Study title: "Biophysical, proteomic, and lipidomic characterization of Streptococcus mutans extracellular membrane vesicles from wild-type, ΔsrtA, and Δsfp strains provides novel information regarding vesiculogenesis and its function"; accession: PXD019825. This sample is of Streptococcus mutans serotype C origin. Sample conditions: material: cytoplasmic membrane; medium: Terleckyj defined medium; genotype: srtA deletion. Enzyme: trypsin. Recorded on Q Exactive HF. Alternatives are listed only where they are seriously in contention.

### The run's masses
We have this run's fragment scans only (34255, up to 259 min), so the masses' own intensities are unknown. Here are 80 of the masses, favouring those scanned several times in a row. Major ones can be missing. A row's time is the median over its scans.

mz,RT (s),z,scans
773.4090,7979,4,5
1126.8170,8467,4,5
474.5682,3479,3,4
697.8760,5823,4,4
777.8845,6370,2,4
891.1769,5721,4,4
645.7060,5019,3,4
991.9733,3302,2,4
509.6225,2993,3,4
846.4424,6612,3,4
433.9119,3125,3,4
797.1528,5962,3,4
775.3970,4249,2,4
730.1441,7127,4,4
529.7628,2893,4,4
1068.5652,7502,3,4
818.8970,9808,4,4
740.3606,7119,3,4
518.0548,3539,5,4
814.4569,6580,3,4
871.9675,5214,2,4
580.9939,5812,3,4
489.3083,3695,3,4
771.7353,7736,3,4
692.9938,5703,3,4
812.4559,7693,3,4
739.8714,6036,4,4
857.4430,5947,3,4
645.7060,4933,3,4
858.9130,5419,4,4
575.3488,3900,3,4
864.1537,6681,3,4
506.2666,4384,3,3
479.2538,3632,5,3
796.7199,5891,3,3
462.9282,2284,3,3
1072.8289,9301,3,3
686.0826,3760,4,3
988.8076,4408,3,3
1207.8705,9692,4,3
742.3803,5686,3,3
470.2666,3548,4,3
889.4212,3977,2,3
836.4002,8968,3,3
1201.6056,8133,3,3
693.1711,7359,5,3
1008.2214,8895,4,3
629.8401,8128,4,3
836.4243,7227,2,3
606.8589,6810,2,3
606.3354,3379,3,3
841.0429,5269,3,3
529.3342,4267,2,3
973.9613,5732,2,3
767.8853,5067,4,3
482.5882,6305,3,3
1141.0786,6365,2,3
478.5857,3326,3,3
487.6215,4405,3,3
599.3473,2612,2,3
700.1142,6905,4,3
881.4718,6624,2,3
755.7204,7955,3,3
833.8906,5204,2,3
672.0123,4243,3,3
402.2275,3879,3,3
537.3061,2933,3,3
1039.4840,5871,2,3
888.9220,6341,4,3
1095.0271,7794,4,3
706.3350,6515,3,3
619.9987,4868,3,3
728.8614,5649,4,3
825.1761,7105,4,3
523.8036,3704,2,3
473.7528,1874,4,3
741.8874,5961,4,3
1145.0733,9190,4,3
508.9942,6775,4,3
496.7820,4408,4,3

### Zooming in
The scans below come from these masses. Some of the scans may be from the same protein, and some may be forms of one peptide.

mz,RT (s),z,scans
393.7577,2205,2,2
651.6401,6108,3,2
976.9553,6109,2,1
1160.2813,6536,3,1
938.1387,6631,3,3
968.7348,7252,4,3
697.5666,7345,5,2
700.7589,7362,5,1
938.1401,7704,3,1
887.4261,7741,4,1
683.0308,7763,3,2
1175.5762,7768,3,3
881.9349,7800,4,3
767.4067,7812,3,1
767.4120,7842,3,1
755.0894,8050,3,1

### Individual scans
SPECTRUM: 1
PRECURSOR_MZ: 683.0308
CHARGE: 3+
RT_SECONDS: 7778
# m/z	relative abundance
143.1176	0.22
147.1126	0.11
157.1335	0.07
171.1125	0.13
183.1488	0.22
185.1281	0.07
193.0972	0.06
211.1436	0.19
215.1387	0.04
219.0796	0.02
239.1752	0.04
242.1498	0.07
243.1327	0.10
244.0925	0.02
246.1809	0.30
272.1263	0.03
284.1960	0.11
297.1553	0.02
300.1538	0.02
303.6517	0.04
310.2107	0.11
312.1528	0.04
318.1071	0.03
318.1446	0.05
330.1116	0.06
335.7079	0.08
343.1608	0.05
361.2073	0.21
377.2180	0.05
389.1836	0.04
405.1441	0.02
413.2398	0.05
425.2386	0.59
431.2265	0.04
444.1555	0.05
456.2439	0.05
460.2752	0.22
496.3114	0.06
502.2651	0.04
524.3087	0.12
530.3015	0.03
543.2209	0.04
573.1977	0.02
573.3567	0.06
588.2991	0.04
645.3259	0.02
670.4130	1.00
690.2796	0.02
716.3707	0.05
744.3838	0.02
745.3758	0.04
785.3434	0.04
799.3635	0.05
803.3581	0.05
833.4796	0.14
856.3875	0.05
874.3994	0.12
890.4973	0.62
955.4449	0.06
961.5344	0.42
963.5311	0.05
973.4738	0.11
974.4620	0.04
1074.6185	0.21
Marked peaks: y1 +K 147.1126, y2 +V 246.1809, y3 +D 361.2073, y4 +V 460.2752, y5 +I 573.3567, y6 +P 670.4130, y6++ 335.7079, y7 +Y 833.4796, y8 +G 890.4973, y9 +A 961.5344, y10 +L 1074.6185, b2 +GL 171.1125, b3 +I 284.1960, b4 +E 413.2398, b9 874.3994, b10 +V 973.4738, b8-H2O 799.3635, b9-H2O 856.3875, b10-H2O 955.4449, a2 143.1176, internal LA-CO 157.1335, internal PI-CO 183.1488, internal LA 185.1281, internal PI 211.1436, internal IE-CO 215.1387, internal SM 219.0796, internal LAG 242.1498, internal IE 243.1327, internal AN[Deamidated]G 244.0925, internal N[Deamidated]GV 272.1263, internal PIV 310.2107, internal GYP 318.1446, internal AN[Deamidated]GV 343.1608, internal AGYP 389.1836, internal SMAN[Deamidated] 405.1441, internal PIVD 425.2386, internal GYPI 431.2265, internal PIVDV 524.3087
Putative peptide: GLIESMAN[Deamidated]GVLAGYPIVDVK - 0.95

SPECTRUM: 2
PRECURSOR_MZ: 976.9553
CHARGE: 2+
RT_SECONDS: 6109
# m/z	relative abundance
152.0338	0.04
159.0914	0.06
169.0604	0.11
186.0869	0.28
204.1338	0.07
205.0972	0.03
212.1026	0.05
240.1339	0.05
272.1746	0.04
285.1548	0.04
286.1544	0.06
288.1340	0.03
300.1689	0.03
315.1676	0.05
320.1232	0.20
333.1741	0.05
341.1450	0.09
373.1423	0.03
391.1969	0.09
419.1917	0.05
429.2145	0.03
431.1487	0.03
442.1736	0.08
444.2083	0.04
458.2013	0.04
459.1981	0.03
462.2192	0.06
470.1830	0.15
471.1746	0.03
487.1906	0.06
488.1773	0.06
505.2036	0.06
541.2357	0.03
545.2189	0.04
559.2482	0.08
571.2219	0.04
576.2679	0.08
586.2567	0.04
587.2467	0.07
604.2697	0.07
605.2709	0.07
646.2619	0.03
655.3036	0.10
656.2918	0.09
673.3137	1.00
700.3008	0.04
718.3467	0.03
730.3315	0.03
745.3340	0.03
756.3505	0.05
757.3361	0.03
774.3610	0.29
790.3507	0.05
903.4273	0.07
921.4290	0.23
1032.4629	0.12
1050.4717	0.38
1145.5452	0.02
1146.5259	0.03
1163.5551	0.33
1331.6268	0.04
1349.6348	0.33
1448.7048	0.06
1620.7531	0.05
Marked peaks: y2 +GK 204.1338, y3 +E 333.1741, y4 +E 462.2192, y6 +PN 673.3137, y7 +T 774.3610, y8 +F 921.4290, y9 +E 1050.4717, y10 +I 1163.5551, y11 +W 1349.6348, y12 +V 1448.7048, b2 +GQ 186.0869, b5 +FGD 505.2036, b6 +V 604.2697, b7 +W 790.3507, b8 +I 903.4273, y3-H2O 315.1676, y4-H2O 444.2083, y6-H2O 655.3036, y6-NH3 656.2918, y7-H2O 756.3505, y7-NH3 757.3361, y10-H2O 1145.5452, y10-NH3 1146.5259, y11-H2O 1331.6268, b2-NH3 169.0604, b5-H2O 487.1906, b5-NH3 488.1773, b6-H2O 586.2567, b6-NH3 587.2467, internal FG 205.0972, internal PN 212.1026, internal WI-CO 272.1746, internal VW 286.1544, internal WI 300.1689, internal FGD 320.1232, internal PNE 341.1450, internal FGDV 419.1917, internal WIE 429.2145, internal GDVW 458.2013, W immonium 159.0914
Putative peptide: GQFGDVWIEFTPNEEGK - 0.99

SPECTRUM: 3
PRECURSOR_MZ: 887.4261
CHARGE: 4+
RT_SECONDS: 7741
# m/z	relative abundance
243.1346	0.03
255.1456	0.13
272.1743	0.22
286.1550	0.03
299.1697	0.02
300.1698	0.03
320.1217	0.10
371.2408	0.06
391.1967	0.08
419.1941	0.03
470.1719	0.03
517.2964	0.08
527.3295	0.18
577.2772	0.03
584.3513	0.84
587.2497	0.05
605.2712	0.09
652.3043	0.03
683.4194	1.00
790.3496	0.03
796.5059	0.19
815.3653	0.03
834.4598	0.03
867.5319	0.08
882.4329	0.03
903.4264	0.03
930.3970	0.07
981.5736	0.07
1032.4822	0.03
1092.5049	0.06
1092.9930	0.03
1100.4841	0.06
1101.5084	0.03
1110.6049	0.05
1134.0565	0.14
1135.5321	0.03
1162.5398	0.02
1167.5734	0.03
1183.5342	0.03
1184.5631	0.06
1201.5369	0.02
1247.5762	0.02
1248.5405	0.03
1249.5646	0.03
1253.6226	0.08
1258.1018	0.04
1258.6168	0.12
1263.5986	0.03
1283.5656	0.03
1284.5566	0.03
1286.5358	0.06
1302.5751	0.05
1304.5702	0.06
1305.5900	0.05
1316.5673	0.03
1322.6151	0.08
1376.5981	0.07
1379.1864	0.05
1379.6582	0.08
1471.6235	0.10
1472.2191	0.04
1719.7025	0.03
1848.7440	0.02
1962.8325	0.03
Marked peaks: y2 +PR 272.1743, y3 +V 371.2408, y5 +GV 527.3295, y6 +G 584.3513, y7 +V 683.4194, y8 +I 796.5059, y9 +A 867.5319, y10 +N 981.5736, y11 +E 1110.6049, y21++ 1134.0565, y22++ +T 1184.5631, y23++ +F 1258.1018, y24++ +E 1322.6151, y25++ +I 1379.1864, y26++ +W 1472.2191, b7 790.3496, b8 +I 903.4264, b9 +E 1032.4822, b22++ 1283.5656, y2-NH3 255.1456, b6-NH3 587.2497, b10-NH3 1162.5398, internal IE 243.1346, internal VW 286.1550, internal NAI 299.1697, internal WI 300.1698, internal FGD 320.1217, internal FGDV 419.1941
Putative peptide: GQFGDVWIEFTPNEEGKGFEFENAIVGGVVPR, carrying a sodium ion in place of a proton (+21.982 Da) at an undetermined site - 0.40

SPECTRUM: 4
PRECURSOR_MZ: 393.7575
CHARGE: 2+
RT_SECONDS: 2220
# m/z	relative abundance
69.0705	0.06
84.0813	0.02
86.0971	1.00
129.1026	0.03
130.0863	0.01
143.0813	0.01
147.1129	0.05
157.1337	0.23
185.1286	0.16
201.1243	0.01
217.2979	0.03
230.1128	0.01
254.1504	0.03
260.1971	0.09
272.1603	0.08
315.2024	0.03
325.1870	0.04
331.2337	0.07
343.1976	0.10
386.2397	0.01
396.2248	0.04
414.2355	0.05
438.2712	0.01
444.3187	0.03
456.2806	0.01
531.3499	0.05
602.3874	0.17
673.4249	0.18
Marked peaks: y1 +K 147.1129, y2 +L 260.1971, y3 +A 331.2337, y4 +L 444.3187, y5 +S 531.3499, y6 +A 602.3874, y7 +A 673.4249, b2 +IA 185.1286, b4 +AS 343.1976, b5 +L 456.2806, y1-H2O 129.1026, y1-NH3 130.0863, b4-H2O 325.1870, b5-H2O 438.2712, a2 157.1337, a4 315.2024, internal AA 143.0813, internal SL 201.1243, internal AAS 230.1128, internal ASL-H2O 254.1504, internal ASL 272.1603, K-NH3 immonium 84.0813, L/I immonium 86.0971
Putative peptide: IAASLALK - 0.99

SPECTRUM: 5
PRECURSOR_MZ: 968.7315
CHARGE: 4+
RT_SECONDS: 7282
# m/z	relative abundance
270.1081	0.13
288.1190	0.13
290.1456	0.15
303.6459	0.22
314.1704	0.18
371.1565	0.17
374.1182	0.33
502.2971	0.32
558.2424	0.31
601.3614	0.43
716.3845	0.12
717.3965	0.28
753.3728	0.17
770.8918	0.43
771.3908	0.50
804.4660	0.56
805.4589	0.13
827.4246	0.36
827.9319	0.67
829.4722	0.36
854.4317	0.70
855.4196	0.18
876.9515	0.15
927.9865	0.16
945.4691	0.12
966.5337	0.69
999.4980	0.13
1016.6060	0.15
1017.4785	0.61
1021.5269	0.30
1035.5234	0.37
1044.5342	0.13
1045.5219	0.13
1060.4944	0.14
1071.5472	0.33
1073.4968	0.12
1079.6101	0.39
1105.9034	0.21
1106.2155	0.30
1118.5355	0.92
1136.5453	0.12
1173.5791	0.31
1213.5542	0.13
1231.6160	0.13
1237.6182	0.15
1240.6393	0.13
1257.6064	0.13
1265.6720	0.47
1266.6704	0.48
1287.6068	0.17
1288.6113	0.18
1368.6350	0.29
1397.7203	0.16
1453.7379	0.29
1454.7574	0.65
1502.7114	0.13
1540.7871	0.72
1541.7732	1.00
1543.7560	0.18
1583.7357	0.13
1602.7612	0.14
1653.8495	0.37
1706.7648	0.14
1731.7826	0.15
Marked peaks: y2 +DR 290.1456, y4 +LV 502.2971, y5 +V 601.3614, y6 +D 716.3845, y7 +L 829.4722, y8 +H 966.5337, y9 +L 1079.6101, y11 +GE 1265.6720, y13 +GM 1453.7379, y14 +S 1540.7871, y14++ 770.8918, y15 +I 1653.8495, y15++ 827.4246, y16++ +V 876.9515, b3 +LAE 314.1704, b5 +ED 558.2424, b11 1287.6068, b13 +TN 1502.7114, y26-H2O++ 1397.7203, b14-H2O 1583.7357, internal ETG-H2O 270.1081, internal ETG 288.1190, internal EED 374.1182, y14++ isotope 771.3908, y15++ isotope 827.9319, y11 isotope 1266.6704, b11 isotope 1288.6113
Putative peptide: LAEEDPTFRVETNVETGETVISGMGELHLDVLVDR at M+1 - 0.50 or LAEEDPTFRVETN[Deamidated]VETGETVISGMGELHLDVLVDR - 0.25 or LAEEDPTFR[Deamidated]VETNVETGETVISGMGELHLDVLVDR - 0.10

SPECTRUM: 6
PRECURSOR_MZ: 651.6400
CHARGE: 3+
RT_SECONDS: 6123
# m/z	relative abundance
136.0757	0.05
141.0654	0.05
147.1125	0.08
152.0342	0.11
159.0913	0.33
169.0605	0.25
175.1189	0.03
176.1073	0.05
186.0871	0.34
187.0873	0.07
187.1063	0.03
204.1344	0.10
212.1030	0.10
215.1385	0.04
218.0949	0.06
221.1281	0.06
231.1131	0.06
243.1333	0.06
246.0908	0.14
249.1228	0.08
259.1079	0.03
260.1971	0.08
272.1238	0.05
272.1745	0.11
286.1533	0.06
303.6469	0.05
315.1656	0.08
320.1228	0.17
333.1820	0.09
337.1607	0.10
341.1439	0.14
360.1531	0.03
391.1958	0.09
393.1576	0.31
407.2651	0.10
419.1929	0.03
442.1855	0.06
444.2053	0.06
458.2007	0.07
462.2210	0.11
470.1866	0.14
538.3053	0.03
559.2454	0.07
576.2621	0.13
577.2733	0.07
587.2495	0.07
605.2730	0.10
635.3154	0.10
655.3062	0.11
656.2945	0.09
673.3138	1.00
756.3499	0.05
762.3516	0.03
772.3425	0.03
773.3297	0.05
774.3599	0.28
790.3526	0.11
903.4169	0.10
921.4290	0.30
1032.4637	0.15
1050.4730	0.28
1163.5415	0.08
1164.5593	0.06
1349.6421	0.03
Same neutral mass as scan 2, in a different charge state and at about the same time. The peaks in common include scan 2's b7, y2, y4, y6, y7, y8, y9 and y11.
Marked peaks: y1 +K 147.1125, y2 +G 204.1344, y4 +EE 462.2210, y5 +N 576.2621, y6 +P 673.3138, y6++ 337.1607, y7 +T 774.3599, y8 +F 921.4290, y9 +E 1050.4730, y11 +WI 1349.6421, b2 +GQ 186.0871, b7 790.3526, y2-NH3 187.1063, y3-H2O 315.1656, y4-H2O 444.2053, y6-H2O 655.3062, y6-NH3 656.2945, y7-H2O 756.3499, y8-H2O 903.4169, b2-NH3 169.0605, b6-NH3 587.2495, b7-H2O 772.3425, b7-NH3 773.3297, a7 762.3516, internal PN 212.1030, internal IE-CO 215.1385, internal FT-CO 221.1281, internal FT-H2O 231.1131, internal IE 243.1333, internal FT 249.1228, internal GDV 272.1238, internal VW 286.1533, internal FGD 320.1228, internal PNE 341.1439, internal FGDV 419.1929, internal GDVW 458.2007, internal PNEE 470.1866, W immonium 159.0913
Putative peptide: GQFGDVWIEFTPNEEGK - 0.99

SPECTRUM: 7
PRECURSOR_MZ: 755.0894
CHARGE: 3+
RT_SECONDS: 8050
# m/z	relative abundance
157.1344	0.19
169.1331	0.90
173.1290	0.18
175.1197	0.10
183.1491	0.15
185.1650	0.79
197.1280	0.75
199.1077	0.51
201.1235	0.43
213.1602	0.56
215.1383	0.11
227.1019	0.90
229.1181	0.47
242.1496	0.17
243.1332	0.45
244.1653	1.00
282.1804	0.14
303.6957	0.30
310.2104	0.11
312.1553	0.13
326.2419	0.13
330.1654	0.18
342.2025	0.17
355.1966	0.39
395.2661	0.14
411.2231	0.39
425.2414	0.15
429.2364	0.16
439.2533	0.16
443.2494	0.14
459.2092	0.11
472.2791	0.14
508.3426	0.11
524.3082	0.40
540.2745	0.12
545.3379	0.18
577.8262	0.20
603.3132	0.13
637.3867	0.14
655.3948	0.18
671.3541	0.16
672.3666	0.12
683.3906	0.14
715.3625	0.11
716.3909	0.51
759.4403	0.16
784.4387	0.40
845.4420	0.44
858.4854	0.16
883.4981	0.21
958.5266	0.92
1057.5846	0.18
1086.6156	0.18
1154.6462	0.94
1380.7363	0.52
Marked peaks: y2 +PK 244.1653, y4 +VE 472.2791, y5 +M 603.3132, y6 +L 716.3909, y7 +Q[Deamidated] 845.4420, y8 +I 958.5266, y9 +V 1057.5846, y10 +P 1154.6462, y10++ 577.8262, y12 +PE 1380.7363, b2 +VI 213.1602, b3 +L 326.2419, b6 +ESI 655.3948, b7 +E 784.4387, b8 +V 883.4981, y3-H2O 355.1966, b5-H2O 524.3082, b6-H2O 637.3867, a2 185.1650, internal VP-CO 169.1331, internal SI-CO 173.1290, internal VP 197.1280, internal PE-CO 199.1077, internal SI 201.1235, internal LE-CO 215.1383, internal PE 227.1019, internal EV 229.1181, internal LE 243.1332, internal PVI 310.2104, internal LES-H2O 312.1553, internal LES 330.1654, internal IEV 342.2025, internal IEVP 439.2533, internal ILES 443.2494, internal ESIE 459.2092
Putative peptide: VILESIEVPEPVIQ[Deamidated]LMVEPK - 0.99

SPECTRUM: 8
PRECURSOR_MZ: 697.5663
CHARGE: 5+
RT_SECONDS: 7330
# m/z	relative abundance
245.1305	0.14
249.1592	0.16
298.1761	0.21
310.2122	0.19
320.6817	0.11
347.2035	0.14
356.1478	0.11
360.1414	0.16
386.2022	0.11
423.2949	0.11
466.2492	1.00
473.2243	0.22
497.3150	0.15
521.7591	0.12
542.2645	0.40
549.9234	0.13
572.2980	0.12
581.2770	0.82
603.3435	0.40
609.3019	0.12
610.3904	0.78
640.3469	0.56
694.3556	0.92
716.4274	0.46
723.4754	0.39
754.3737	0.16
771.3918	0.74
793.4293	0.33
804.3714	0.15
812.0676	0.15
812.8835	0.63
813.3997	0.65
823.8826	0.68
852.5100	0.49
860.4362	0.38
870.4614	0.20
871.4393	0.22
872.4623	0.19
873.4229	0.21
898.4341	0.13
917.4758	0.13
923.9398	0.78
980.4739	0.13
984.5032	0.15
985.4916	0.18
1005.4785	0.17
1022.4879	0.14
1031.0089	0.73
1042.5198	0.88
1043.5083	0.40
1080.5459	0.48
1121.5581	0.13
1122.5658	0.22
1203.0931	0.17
Marked peaks: y3 +TAR 347.2035, y6 +GHV 640.3469, y6++ 320.6817, y7 +M 771.3918, y7++ 386.2022, y8 +V 870.4614, y9 +D 985.4916, y10 +G 1042.5198, y10++ 521.7591, y15++ 823.8826, y16++ +V 873.4229, y17++ +T 923.9398, y18++ +I 980.4739, y19++ +T 1031.0089, y20++ +V 1080.5459, b5 497.3150, b5++ 249.1592, b6 +I 610.3904, b7 +L 723.4754, b8 +E 852.5100, y7-NH3 754.3737, y19-NH3++ 1022.4879, internal ML 245.1305, internal TVP 298.1761, internal PVI 310.2122, internal PMM 360.1414, internal PVIL 423.2949, internal PMML 473.2243, internal PMMLV 572.2980
Putative peptide: TAKPVILEPMMLVTITVPEENLGDVMGHVTAR with a sodium ion in place of a proton (+21.982 Da); the site is not settled - 0.90

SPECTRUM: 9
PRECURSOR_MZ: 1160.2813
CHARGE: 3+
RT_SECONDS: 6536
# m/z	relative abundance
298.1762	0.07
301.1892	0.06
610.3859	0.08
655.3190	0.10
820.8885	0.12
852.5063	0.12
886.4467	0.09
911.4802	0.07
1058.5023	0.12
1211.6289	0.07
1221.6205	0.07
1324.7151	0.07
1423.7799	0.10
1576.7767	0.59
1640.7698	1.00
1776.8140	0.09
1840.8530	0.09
Marked peaks: y8 886.4467, y10 +GD 1058.5023, y15 1640.7698, y15++ 820.8885, y17 +TV 1840.8530, b3 +TAK 301.1892, b6 +PVI 610.3859, b8 +LE 852.5063, b11 +PMM 1211.6289, b12 +L 1324.7151, b13 +V 1423.7799, y12-CH4SO 1221.6205
Putative peptide: TAKPVILEPMMLVTITVPEENLGDVM[Oxidation]GHVTAR at M+1 - 0.90

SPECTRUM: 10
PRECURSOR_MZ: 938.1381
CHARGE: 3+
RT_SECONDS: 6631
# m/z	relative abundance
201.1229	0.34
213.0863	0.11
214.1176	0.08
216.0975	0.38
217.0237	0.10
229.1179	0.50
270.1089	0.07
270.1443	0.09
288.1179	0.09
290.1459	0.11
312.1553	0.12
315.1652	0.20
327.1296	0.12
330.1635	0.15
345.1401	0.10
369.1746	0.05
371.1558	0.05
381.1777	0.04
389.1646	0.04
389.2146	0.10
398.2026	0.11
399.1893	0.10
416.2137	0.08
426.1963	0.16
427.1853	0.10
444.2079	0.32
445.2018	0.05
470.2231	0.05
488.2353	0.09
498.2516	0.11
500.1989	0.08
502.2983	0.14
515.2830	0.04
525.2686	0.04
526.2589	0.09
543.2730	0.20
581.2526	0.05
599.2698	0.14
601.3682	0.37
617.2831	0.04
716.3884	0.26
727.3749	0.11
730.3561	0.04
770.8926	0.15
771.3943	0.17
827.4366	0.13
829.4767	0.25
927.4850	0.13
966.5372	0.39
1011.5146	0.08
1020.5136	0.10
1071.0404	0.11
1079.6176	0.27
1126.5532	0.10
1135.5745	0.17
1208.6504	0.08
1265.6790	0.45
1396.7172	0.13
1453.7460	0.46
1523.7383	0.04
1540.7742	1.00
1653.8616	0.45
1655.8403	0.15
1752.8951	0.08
Marked peaks: y2 +DR 290.1459, y3 +V 389.2146, y4 +L 502.2983, y5 +V 601.3682, y6 +D 716.3884, y7 +L 829.4767, y8 +H 966.5372, y9 +L 1079.6176, y10 +E 1208.6504, y11 +G 1265.6790, y12 +M 1396.7172, y13 +G 1453.7460, y13++ 727.3749, y14 +S 1540.7742, y14++ 770.8926, y15 +I 1653.8616, y15++ 827.4366, y17++ +TV 927.4850, y19++ +GE 1020.5136, y20++ +T 1071.0404, y21++ +E 1135.5745, b2 +VE 229.1179, b3 +T 330.1635, b4 +N 444.2079, b5 +V 543.2730, y14-NH3 1523.7383, y19-H2O++ 1011.5146, y21-H2O++ 1126.5532, b3-H2O 312.1553, b4-H2O 426.1963, b4-NH3 427.1853, b5-H2O 525.2686, b5-NH3 526.2589, a2 201.1229, a4 416.2137, a5 515.2830, internal NV 214.1176, internal TN 216.0975, internal ETG-H2O 270.1089, internal ETG 288.1179, internal TNV 315.1652, internal ETN-H2O 327.1296, internal ETN 345.1401, internal TGET 389.1646, y14++ isotope 771.3943
Putative peptide: VETNVETGETVISGMGELHLDVLVDR - 0.99

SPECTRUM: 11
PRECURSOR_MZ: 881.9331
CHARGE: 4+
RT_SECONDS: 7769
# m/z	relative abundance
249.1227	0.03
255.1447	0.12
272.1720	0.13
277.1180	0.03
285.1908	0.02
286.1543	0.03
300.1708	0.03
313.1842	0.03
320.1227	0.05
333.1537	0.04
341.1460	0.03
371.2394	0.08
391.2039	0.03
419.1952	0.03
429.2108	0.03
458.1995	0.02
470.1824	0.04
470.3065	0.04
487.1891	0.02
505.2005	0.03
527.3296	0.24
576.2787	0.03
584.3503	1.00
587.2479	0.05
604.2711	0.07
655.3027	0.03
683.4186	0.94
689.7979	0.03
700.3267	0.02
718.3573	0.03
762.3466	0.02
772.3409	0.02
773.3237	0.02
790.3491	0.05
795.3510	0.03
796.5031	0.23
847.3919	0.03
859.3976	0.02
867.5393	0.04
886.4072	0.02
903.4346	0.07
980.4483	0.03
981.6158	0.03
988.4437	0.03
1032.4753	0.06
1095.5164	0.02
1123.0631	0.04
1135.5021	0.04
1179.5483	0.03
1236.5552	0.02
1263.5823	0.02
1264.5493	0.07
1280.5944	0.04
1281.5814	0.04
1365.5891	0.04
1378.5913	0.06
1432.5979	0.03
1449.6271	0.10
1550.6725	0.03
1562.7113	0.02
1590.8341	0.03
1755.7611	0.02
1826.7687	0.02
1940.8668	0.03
Relative to scan 2, the neutral mass is about 1571.81 Da heavier. Shared peaks include that scan's b5, b6, b7 and b8.
Marked peaks: y2 +PR 272.1720, y3 +V 371.2394, y4 +V 470.3065, y5 +G 527.3296, y6 +G 584.3503, y7 +V 683.4186, y8 +I 796.5031, y9 +A 867.5393, y15 1590.8341, y21++ 1123.0631, b3 +GQF 333.1537, b5 +GD 505.2005, b6 +V 604.2711, b7 +W 790.3491, b8 +I 903.4346, b9 +E 1032.4753, b10 +F 1179.5483, b11 +T 1280.5944, y2-NH3 255.1447, b5-H2O 487.1891, b6-NH3 587.2479, b7-H2O 772.3409, b7-NH3 773.3237, b8-NH3 886.4072, a6 576.2787, internal FT 249.1227, internal EF 277.1180, internal VW 286.1543, internal WI 300.1708, internal VGGV 313.1842, internal FGD 320.1227, internal PNE 341.1460, internal FGDV 419.1952, internal WIE 429.2108, internal GDVW 458.1995, internal PNEEGK 655.3027
Putative peptide: GQFGDVWIEFTPNEEGKGFEFENAIVGGVVPR - 0.99

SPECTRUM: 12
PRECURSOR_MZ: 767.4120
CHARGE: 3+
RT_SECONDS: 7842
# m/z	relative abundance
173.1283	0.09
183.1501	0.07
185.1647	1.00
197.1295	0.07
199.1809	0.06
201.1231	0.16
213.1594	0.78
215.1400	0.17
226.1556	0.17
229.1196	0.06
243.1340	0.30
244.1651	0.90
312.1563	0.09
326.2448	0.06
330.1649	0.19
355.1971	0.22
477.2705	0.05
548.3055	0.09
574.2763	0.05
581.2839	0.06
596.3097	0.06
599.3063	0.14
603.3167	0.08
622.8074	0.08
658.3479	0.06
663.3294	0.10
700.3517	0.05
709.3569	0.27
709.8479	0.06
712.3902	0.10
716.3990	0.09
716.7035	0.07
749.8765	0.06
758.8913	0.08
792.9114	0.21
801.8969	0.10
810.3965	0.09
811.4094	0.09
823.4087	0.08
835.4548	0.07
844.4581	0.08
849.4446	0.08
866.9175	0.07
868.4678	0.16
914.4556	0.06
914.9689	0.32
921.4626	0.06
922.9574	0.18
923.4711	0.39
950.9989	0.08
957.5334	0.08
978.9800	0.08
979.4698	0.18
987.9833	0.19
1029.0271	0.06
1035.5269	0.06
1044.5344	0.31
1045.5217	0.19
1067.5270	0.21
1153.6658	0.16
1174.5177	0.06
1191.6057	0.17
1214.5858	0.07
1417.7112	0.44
Against scan 7, this peptide measures about 36.97 Da heavier. Recurring here: that scan's b2, b3, y2, y5 and y6. Moved by the same mass: that scan's y12 to 1417.7112.
Marked peaks: y2 +PK 244.1651, y5 +MVE 603.3167, y6 +L 716.3990, y7 +Q 844.4581, y8 +I 957.5334, y10 +PV 1153.6658, y12 +PE[Cation:K] 1417.7112, y12++ 709.3569, y13++ +V 758.8913, y14++ +E 823.4087, y16++ +SI 923.4711, y17++ +E 987.9833, y18++ +L 1044.5344, b2 +VI 213.1594, b3 +L 326.2448, y2-H2O 226.1556, y3-H2O 355.1971, y12-H2O++ 700.3517, y13-H2O++ 749.8765, y16-H2O++ 914.4556, y16-NH3++ 914.9689, y17-H2O++ 978.9800, y17-NH3++ 979.4698, y18-H2O++ 1035.5269, a2 185.1647, internal SI-CO 173.1283, internal VP 197.1295, internal SI 201.1231, internal LE-CO 215.1400, internal EV 229.1196, internal LE 243.1340, internal LES-H2O 312.1563, internal LES 330.1649
Putative peptide: VILESIEVPEPVIQLMVEPK with a potassium ion in place of a proton (+37.956 Da); the site is not settled - 0.90

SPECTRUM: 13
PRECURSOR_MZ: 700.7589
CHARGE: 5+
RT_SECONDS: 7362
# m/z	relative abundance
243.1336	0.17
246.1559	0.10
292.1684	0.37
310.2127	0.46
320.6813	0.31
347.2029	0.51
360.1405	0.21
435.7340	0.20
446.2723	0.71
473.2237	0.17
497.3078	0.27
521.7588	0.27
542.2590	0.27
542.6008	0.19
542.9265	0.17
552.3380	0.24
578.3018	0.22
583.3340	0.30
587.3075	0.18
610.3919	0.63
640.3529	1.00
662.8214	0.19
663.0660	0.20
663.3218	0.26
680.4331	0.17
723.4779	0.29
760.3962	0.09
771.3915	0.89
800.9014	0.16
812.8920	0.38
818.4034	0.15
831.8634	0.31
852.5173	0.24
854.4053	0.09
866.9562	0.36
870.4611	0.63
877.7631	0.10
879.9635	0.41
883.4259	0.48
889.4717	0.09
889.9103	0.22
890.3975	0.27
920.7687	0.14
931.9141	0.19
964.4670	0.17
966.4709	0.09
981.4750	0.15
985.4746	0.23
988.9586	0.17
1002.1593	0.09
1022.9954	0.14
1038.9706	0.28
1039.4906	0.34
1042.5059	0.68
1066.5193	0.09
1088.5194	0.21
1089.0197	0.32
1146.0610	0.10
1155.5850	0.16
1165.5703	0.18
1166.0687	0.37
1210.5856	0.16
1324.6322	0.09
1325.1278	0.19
Against scan 8, the neutral mass is about 15.96 Da heavier. Recurring here: scan 8's b8, y3, y6, y6++, y7, y8, y10 and y10++. Shifted by that mass, divided by the ion's charge: scan 8's y15++ to 831.8634, y17++ to 931.9141, y20++ to 1088.5194.
Marked peaks: y2 +AR 246.1559, y3 +T 347.2029, y4 +V 446.2723, y5 +H 583.3340, y5++ 292.1684, y6 +G 640.3529, y6++ 320.6813, y7 +M 771.3915, y8 +V 870.4611, y8++ 435.7340, y10 +GD 1042.5059, y10++ 521.7588, y11 +L 1155.5850, y11++ 578.3018, y15++ 831.8634, y17++ +TV 931.9141, y20++ +VTI 1088.5194, y22++ +ML 1210.5856, y24++ +PM 1324.6322, y24+++ 883.4259, b5 497.3078, b6 +I 610.3919, b7 +L 723.4779, b8 +E 852.5173, internal LE 243.1336, internal PVI 310.2127, internal PMM 360.1405, internal PMML 473.2237, internal PVILE 552.3380, y20++ isotope 1089.0197, y24++ isotope 1325.1278
Putative peptide: TAKPVILEPMMLVTITVPEENLGDVMGHVTAR plus a calcium ion in place of two protons (+37.947 Da), site not determined - 0.90

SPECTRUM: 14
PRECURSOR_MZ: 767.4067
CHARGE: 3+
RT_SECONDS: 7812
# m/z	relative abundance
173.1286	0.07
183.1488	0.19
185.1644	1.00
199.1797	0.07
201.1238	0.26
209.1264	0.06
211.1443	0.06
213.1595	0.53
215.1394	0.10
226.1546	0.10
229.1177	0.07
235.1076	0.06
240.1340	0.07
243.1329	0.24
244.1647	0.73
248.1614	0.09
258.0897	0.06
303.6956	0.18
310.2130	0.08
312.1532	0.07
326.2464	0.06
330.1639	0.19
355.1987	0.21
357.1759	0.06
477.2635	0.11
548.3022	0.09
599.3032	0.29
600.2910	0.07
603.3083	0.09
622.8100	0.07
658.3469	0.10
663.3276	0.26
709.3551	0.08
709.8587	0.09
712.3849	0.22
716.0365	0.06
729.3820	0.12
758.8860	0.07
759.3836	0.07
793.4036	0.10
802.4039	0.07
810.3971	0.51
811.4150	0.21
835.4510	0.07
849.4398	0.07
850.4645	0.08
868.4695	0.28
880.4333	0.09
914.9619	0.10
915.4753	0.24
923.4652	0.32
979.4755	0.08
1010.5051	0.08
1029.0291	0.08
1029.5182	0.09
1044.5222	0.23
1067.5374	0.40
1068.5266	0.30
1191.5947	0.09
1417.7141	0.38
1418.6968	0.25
Marked peaks: y2 +PK 244.1647, y5 +MVE 603.3083, y12 1417.7141, y12++ 709.3551, y13++ +V 758.8860, y16++ +SIE 923.4652, y18++ +LE 1044.5222, b2 +VI 213.1595, b3 +L 326.2464, y2-H2O 226.1546, y3-H2O 355.1987, y16-NH3++ 914.9619, y17-NH3++ 979.4755, a2 185.1644, internal PVI 310.2130, internal LES-H2O 312.1532, internal LES 330.1639, y12++ isotope 709.8587, y13++ isotope 759.3836
Putative peptide: VILESIEVPEPVIQLMVEPK + a calcium ion in place of two protons (+37.947 Da) (site open) - 0.40

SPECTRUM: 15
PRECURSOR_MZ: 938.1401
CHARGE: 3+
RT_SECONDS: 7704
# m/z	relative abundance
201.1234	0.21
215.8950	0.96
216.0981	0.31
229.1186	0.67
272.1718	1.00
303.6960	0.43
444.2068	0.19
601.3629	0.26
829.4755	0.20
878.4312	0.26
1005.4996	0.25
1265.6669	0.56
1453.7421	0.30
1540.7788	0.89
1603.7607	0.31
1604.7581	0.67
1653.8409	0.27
The same precursor as scan 10, but 18 min later. The peaks in common include that scan's b2, b4, y5, y7, y11, y13, y14 and y15.
Marked peaks: y5 601.3629, y7 +LD 829.4755, y11 1265.6669, y13 +GM 1453.7421, y14 +S 1540.7788, y15 +I 1653.8409, b2 +VE 229.1186, b4 +TN 444.2068, b16 1604.7581, a2 201.1234, internal TN 216.0981
Putative peptide: VETNVETGETVISGMGELHLDVLVDR - 0.90

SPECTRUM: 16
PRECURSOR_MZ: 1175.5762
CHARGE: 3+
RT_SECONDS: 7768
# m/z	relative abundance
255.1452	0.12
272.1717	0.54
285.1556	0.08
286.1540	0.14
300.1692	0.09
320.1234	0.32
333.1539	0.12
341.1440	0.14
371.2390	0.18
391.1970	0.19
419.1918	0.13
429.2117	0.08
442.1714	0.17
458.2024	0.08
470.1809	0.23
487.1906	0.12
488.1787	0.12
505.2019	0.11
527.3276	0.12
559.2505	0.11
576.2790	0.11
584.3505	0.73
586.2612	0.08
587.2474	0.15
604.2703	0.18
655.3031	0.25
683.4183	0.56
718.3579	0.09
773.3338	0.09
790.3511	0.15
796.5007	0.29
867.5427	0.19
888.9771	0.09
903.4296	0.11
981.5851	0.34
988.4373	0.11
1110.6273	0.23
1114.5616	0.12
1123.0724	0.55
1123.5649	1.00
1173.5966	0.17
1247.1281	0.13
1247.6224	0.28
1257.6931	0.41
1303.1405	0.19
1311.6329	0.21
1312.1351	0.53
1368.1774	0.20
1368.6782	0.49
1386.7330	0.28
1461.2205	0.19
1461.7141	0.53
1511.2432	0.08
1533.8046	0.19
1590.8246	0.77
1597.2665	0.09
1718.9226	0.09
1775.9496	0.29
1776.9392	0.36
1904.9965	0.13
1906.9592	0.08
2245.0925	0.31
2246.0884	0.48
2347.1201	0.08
Same neutral mass as scan 11, in a different charge state and at about the same time. Recurring here: scan 11's y3, y5, y6, y7, y8, y9, y15 and y21++.
Marked peaks: y2 +PR 272.1717, y3 +V 371.2390, y5 +GV 527.3276, y6 +G 584.3505, y7 +V 683.4183, y8 +I 796.5007, y9 +A 867.5427, y10 +N 981.5851, y11 +E 1110.6273, y12 +F 1257.6931, y13 +E 1386.7330, y14 +F 1533.8046, y15 +G 1590.8246, y16 +K 1718.9226, y17 +G 1775.9496, y18 +E 1904.9965, y21 +PNE 2245.0925, y21++ 1123.0724, y22++ +T 1173.5966, y23++ +F 1247.1281, y24++ +E 1311.6329, y25++ +I 1368.1774, y26++ +W 1461.2205, b3 +GQF 333.1539, b5 +GD 505.2019, b6 +V 604.2703, b7 +W 790.3511, b8 +I 903.4296, y2-NH3 255.1452, y21-NH3++ 1114.5616, y24-NH3++ 1303.1405, b5-H2O 487.1906, b5-NH3 488.1787, b6-H2O 586.2612, b6-NH3 587.2474, b7-NH3 773.3338, a6 576.2790, internal VW 286.1540, internal WI 300.1692, internal FGD 320.1234, internal PNE 341.1440, internal FGDV 419.1918, internal WIE 429.2117, internal GDVW 458.2024, internal PNEEGK 655.3031, y21++ isotope 1123.5649, y23++ isotope 1247.6224, y24++ isotope 1312.1351, y25++ isotope 1368.6782, y26++ isotope 1461.7141, y17 isotope 1776.9392, y21 isotope 2246.0884
Putative peptide: GQFGDVWIEFTPNEEGKGFEFENAIVGGVVPR - 0.99

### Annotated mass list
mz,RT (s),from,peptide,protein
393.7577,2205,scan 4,IAASLALK,fusA
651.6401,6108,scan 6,GQFGDVWIEFTPNEEGK,fusA
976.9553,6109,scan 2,GQFGDVWIEFTPNEEGK,fusA
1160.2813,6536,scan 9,TAKPVILEPMMLVTITVPEENLGDVM[Oxidation]GHVTAR at M+1,fusA
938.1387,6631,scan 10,VETNVETGETVISGMGELHLDVLVDR,fusA
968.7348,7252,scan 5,LAEEDPTFRVETNVETGETVISGMGELHLDVLVDR at M+1 (modification uncertain),fusA
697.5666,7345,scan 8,TAKPVILEPMMLVTITVPEENLGDVMGHVTAR + a sodium ion in place of a proton (+21.982 Da) (site open),fusA
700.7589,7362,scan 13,"TAKPVILEPMMLVTITVPEENLGDVMGHVTAR, carrying a calcium ion in place of two protons (+37.947 Da) at an undetermined site",fusA
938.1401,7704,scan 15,VETNVETGETVISGMGELHLDVLVDR,fusA
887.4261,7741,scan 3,GQFGDVWIEFTPNEEGKGFEFENAIVGGVVPR + a sodium ion in place of a proton (+21.982 Da) (site open) (only a guess),"fusA, if the peptide is right"
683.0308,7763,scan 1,GLIESMAN[Deamidated]GVLAGYPIVDVK,fusA
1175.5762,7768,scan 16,GQFGDVWIEFTPNEEGKGFEFENAIVGGVVPR,fusA
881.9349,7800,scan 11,GQFGDVWIEFTPNEEGKGFEFENAIVGGVVPR,fusA
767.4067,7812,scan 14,VILESIEVPEPVIQLMVEPK + a calcium ion in place of two protons (+37.947 Da) (site open) (only a guess),"fusA, if the peptide is right"
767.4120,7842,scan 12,VILESIEVPEPVIQLMVEPK with a potassium ion in place of a proton (+37.956 Da); the site is not settled,fusA
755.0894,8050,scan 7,VILESIEVPEPVIQ[Deamidated]LMVEPK,fusA

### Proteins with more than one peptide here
- Scans 1, 2, 4, 5, 6, 7, 8, 9, 10, 11, 12, 13, 15 and 16: 8 peptides of Elongation factor G (fusA, Q8DVV4). These scans cover residues 395-414, 429-463, 503-534, 543-562, 582-589 and 594-625 of its 693 residues. Scans 3 and 14 may belong here too.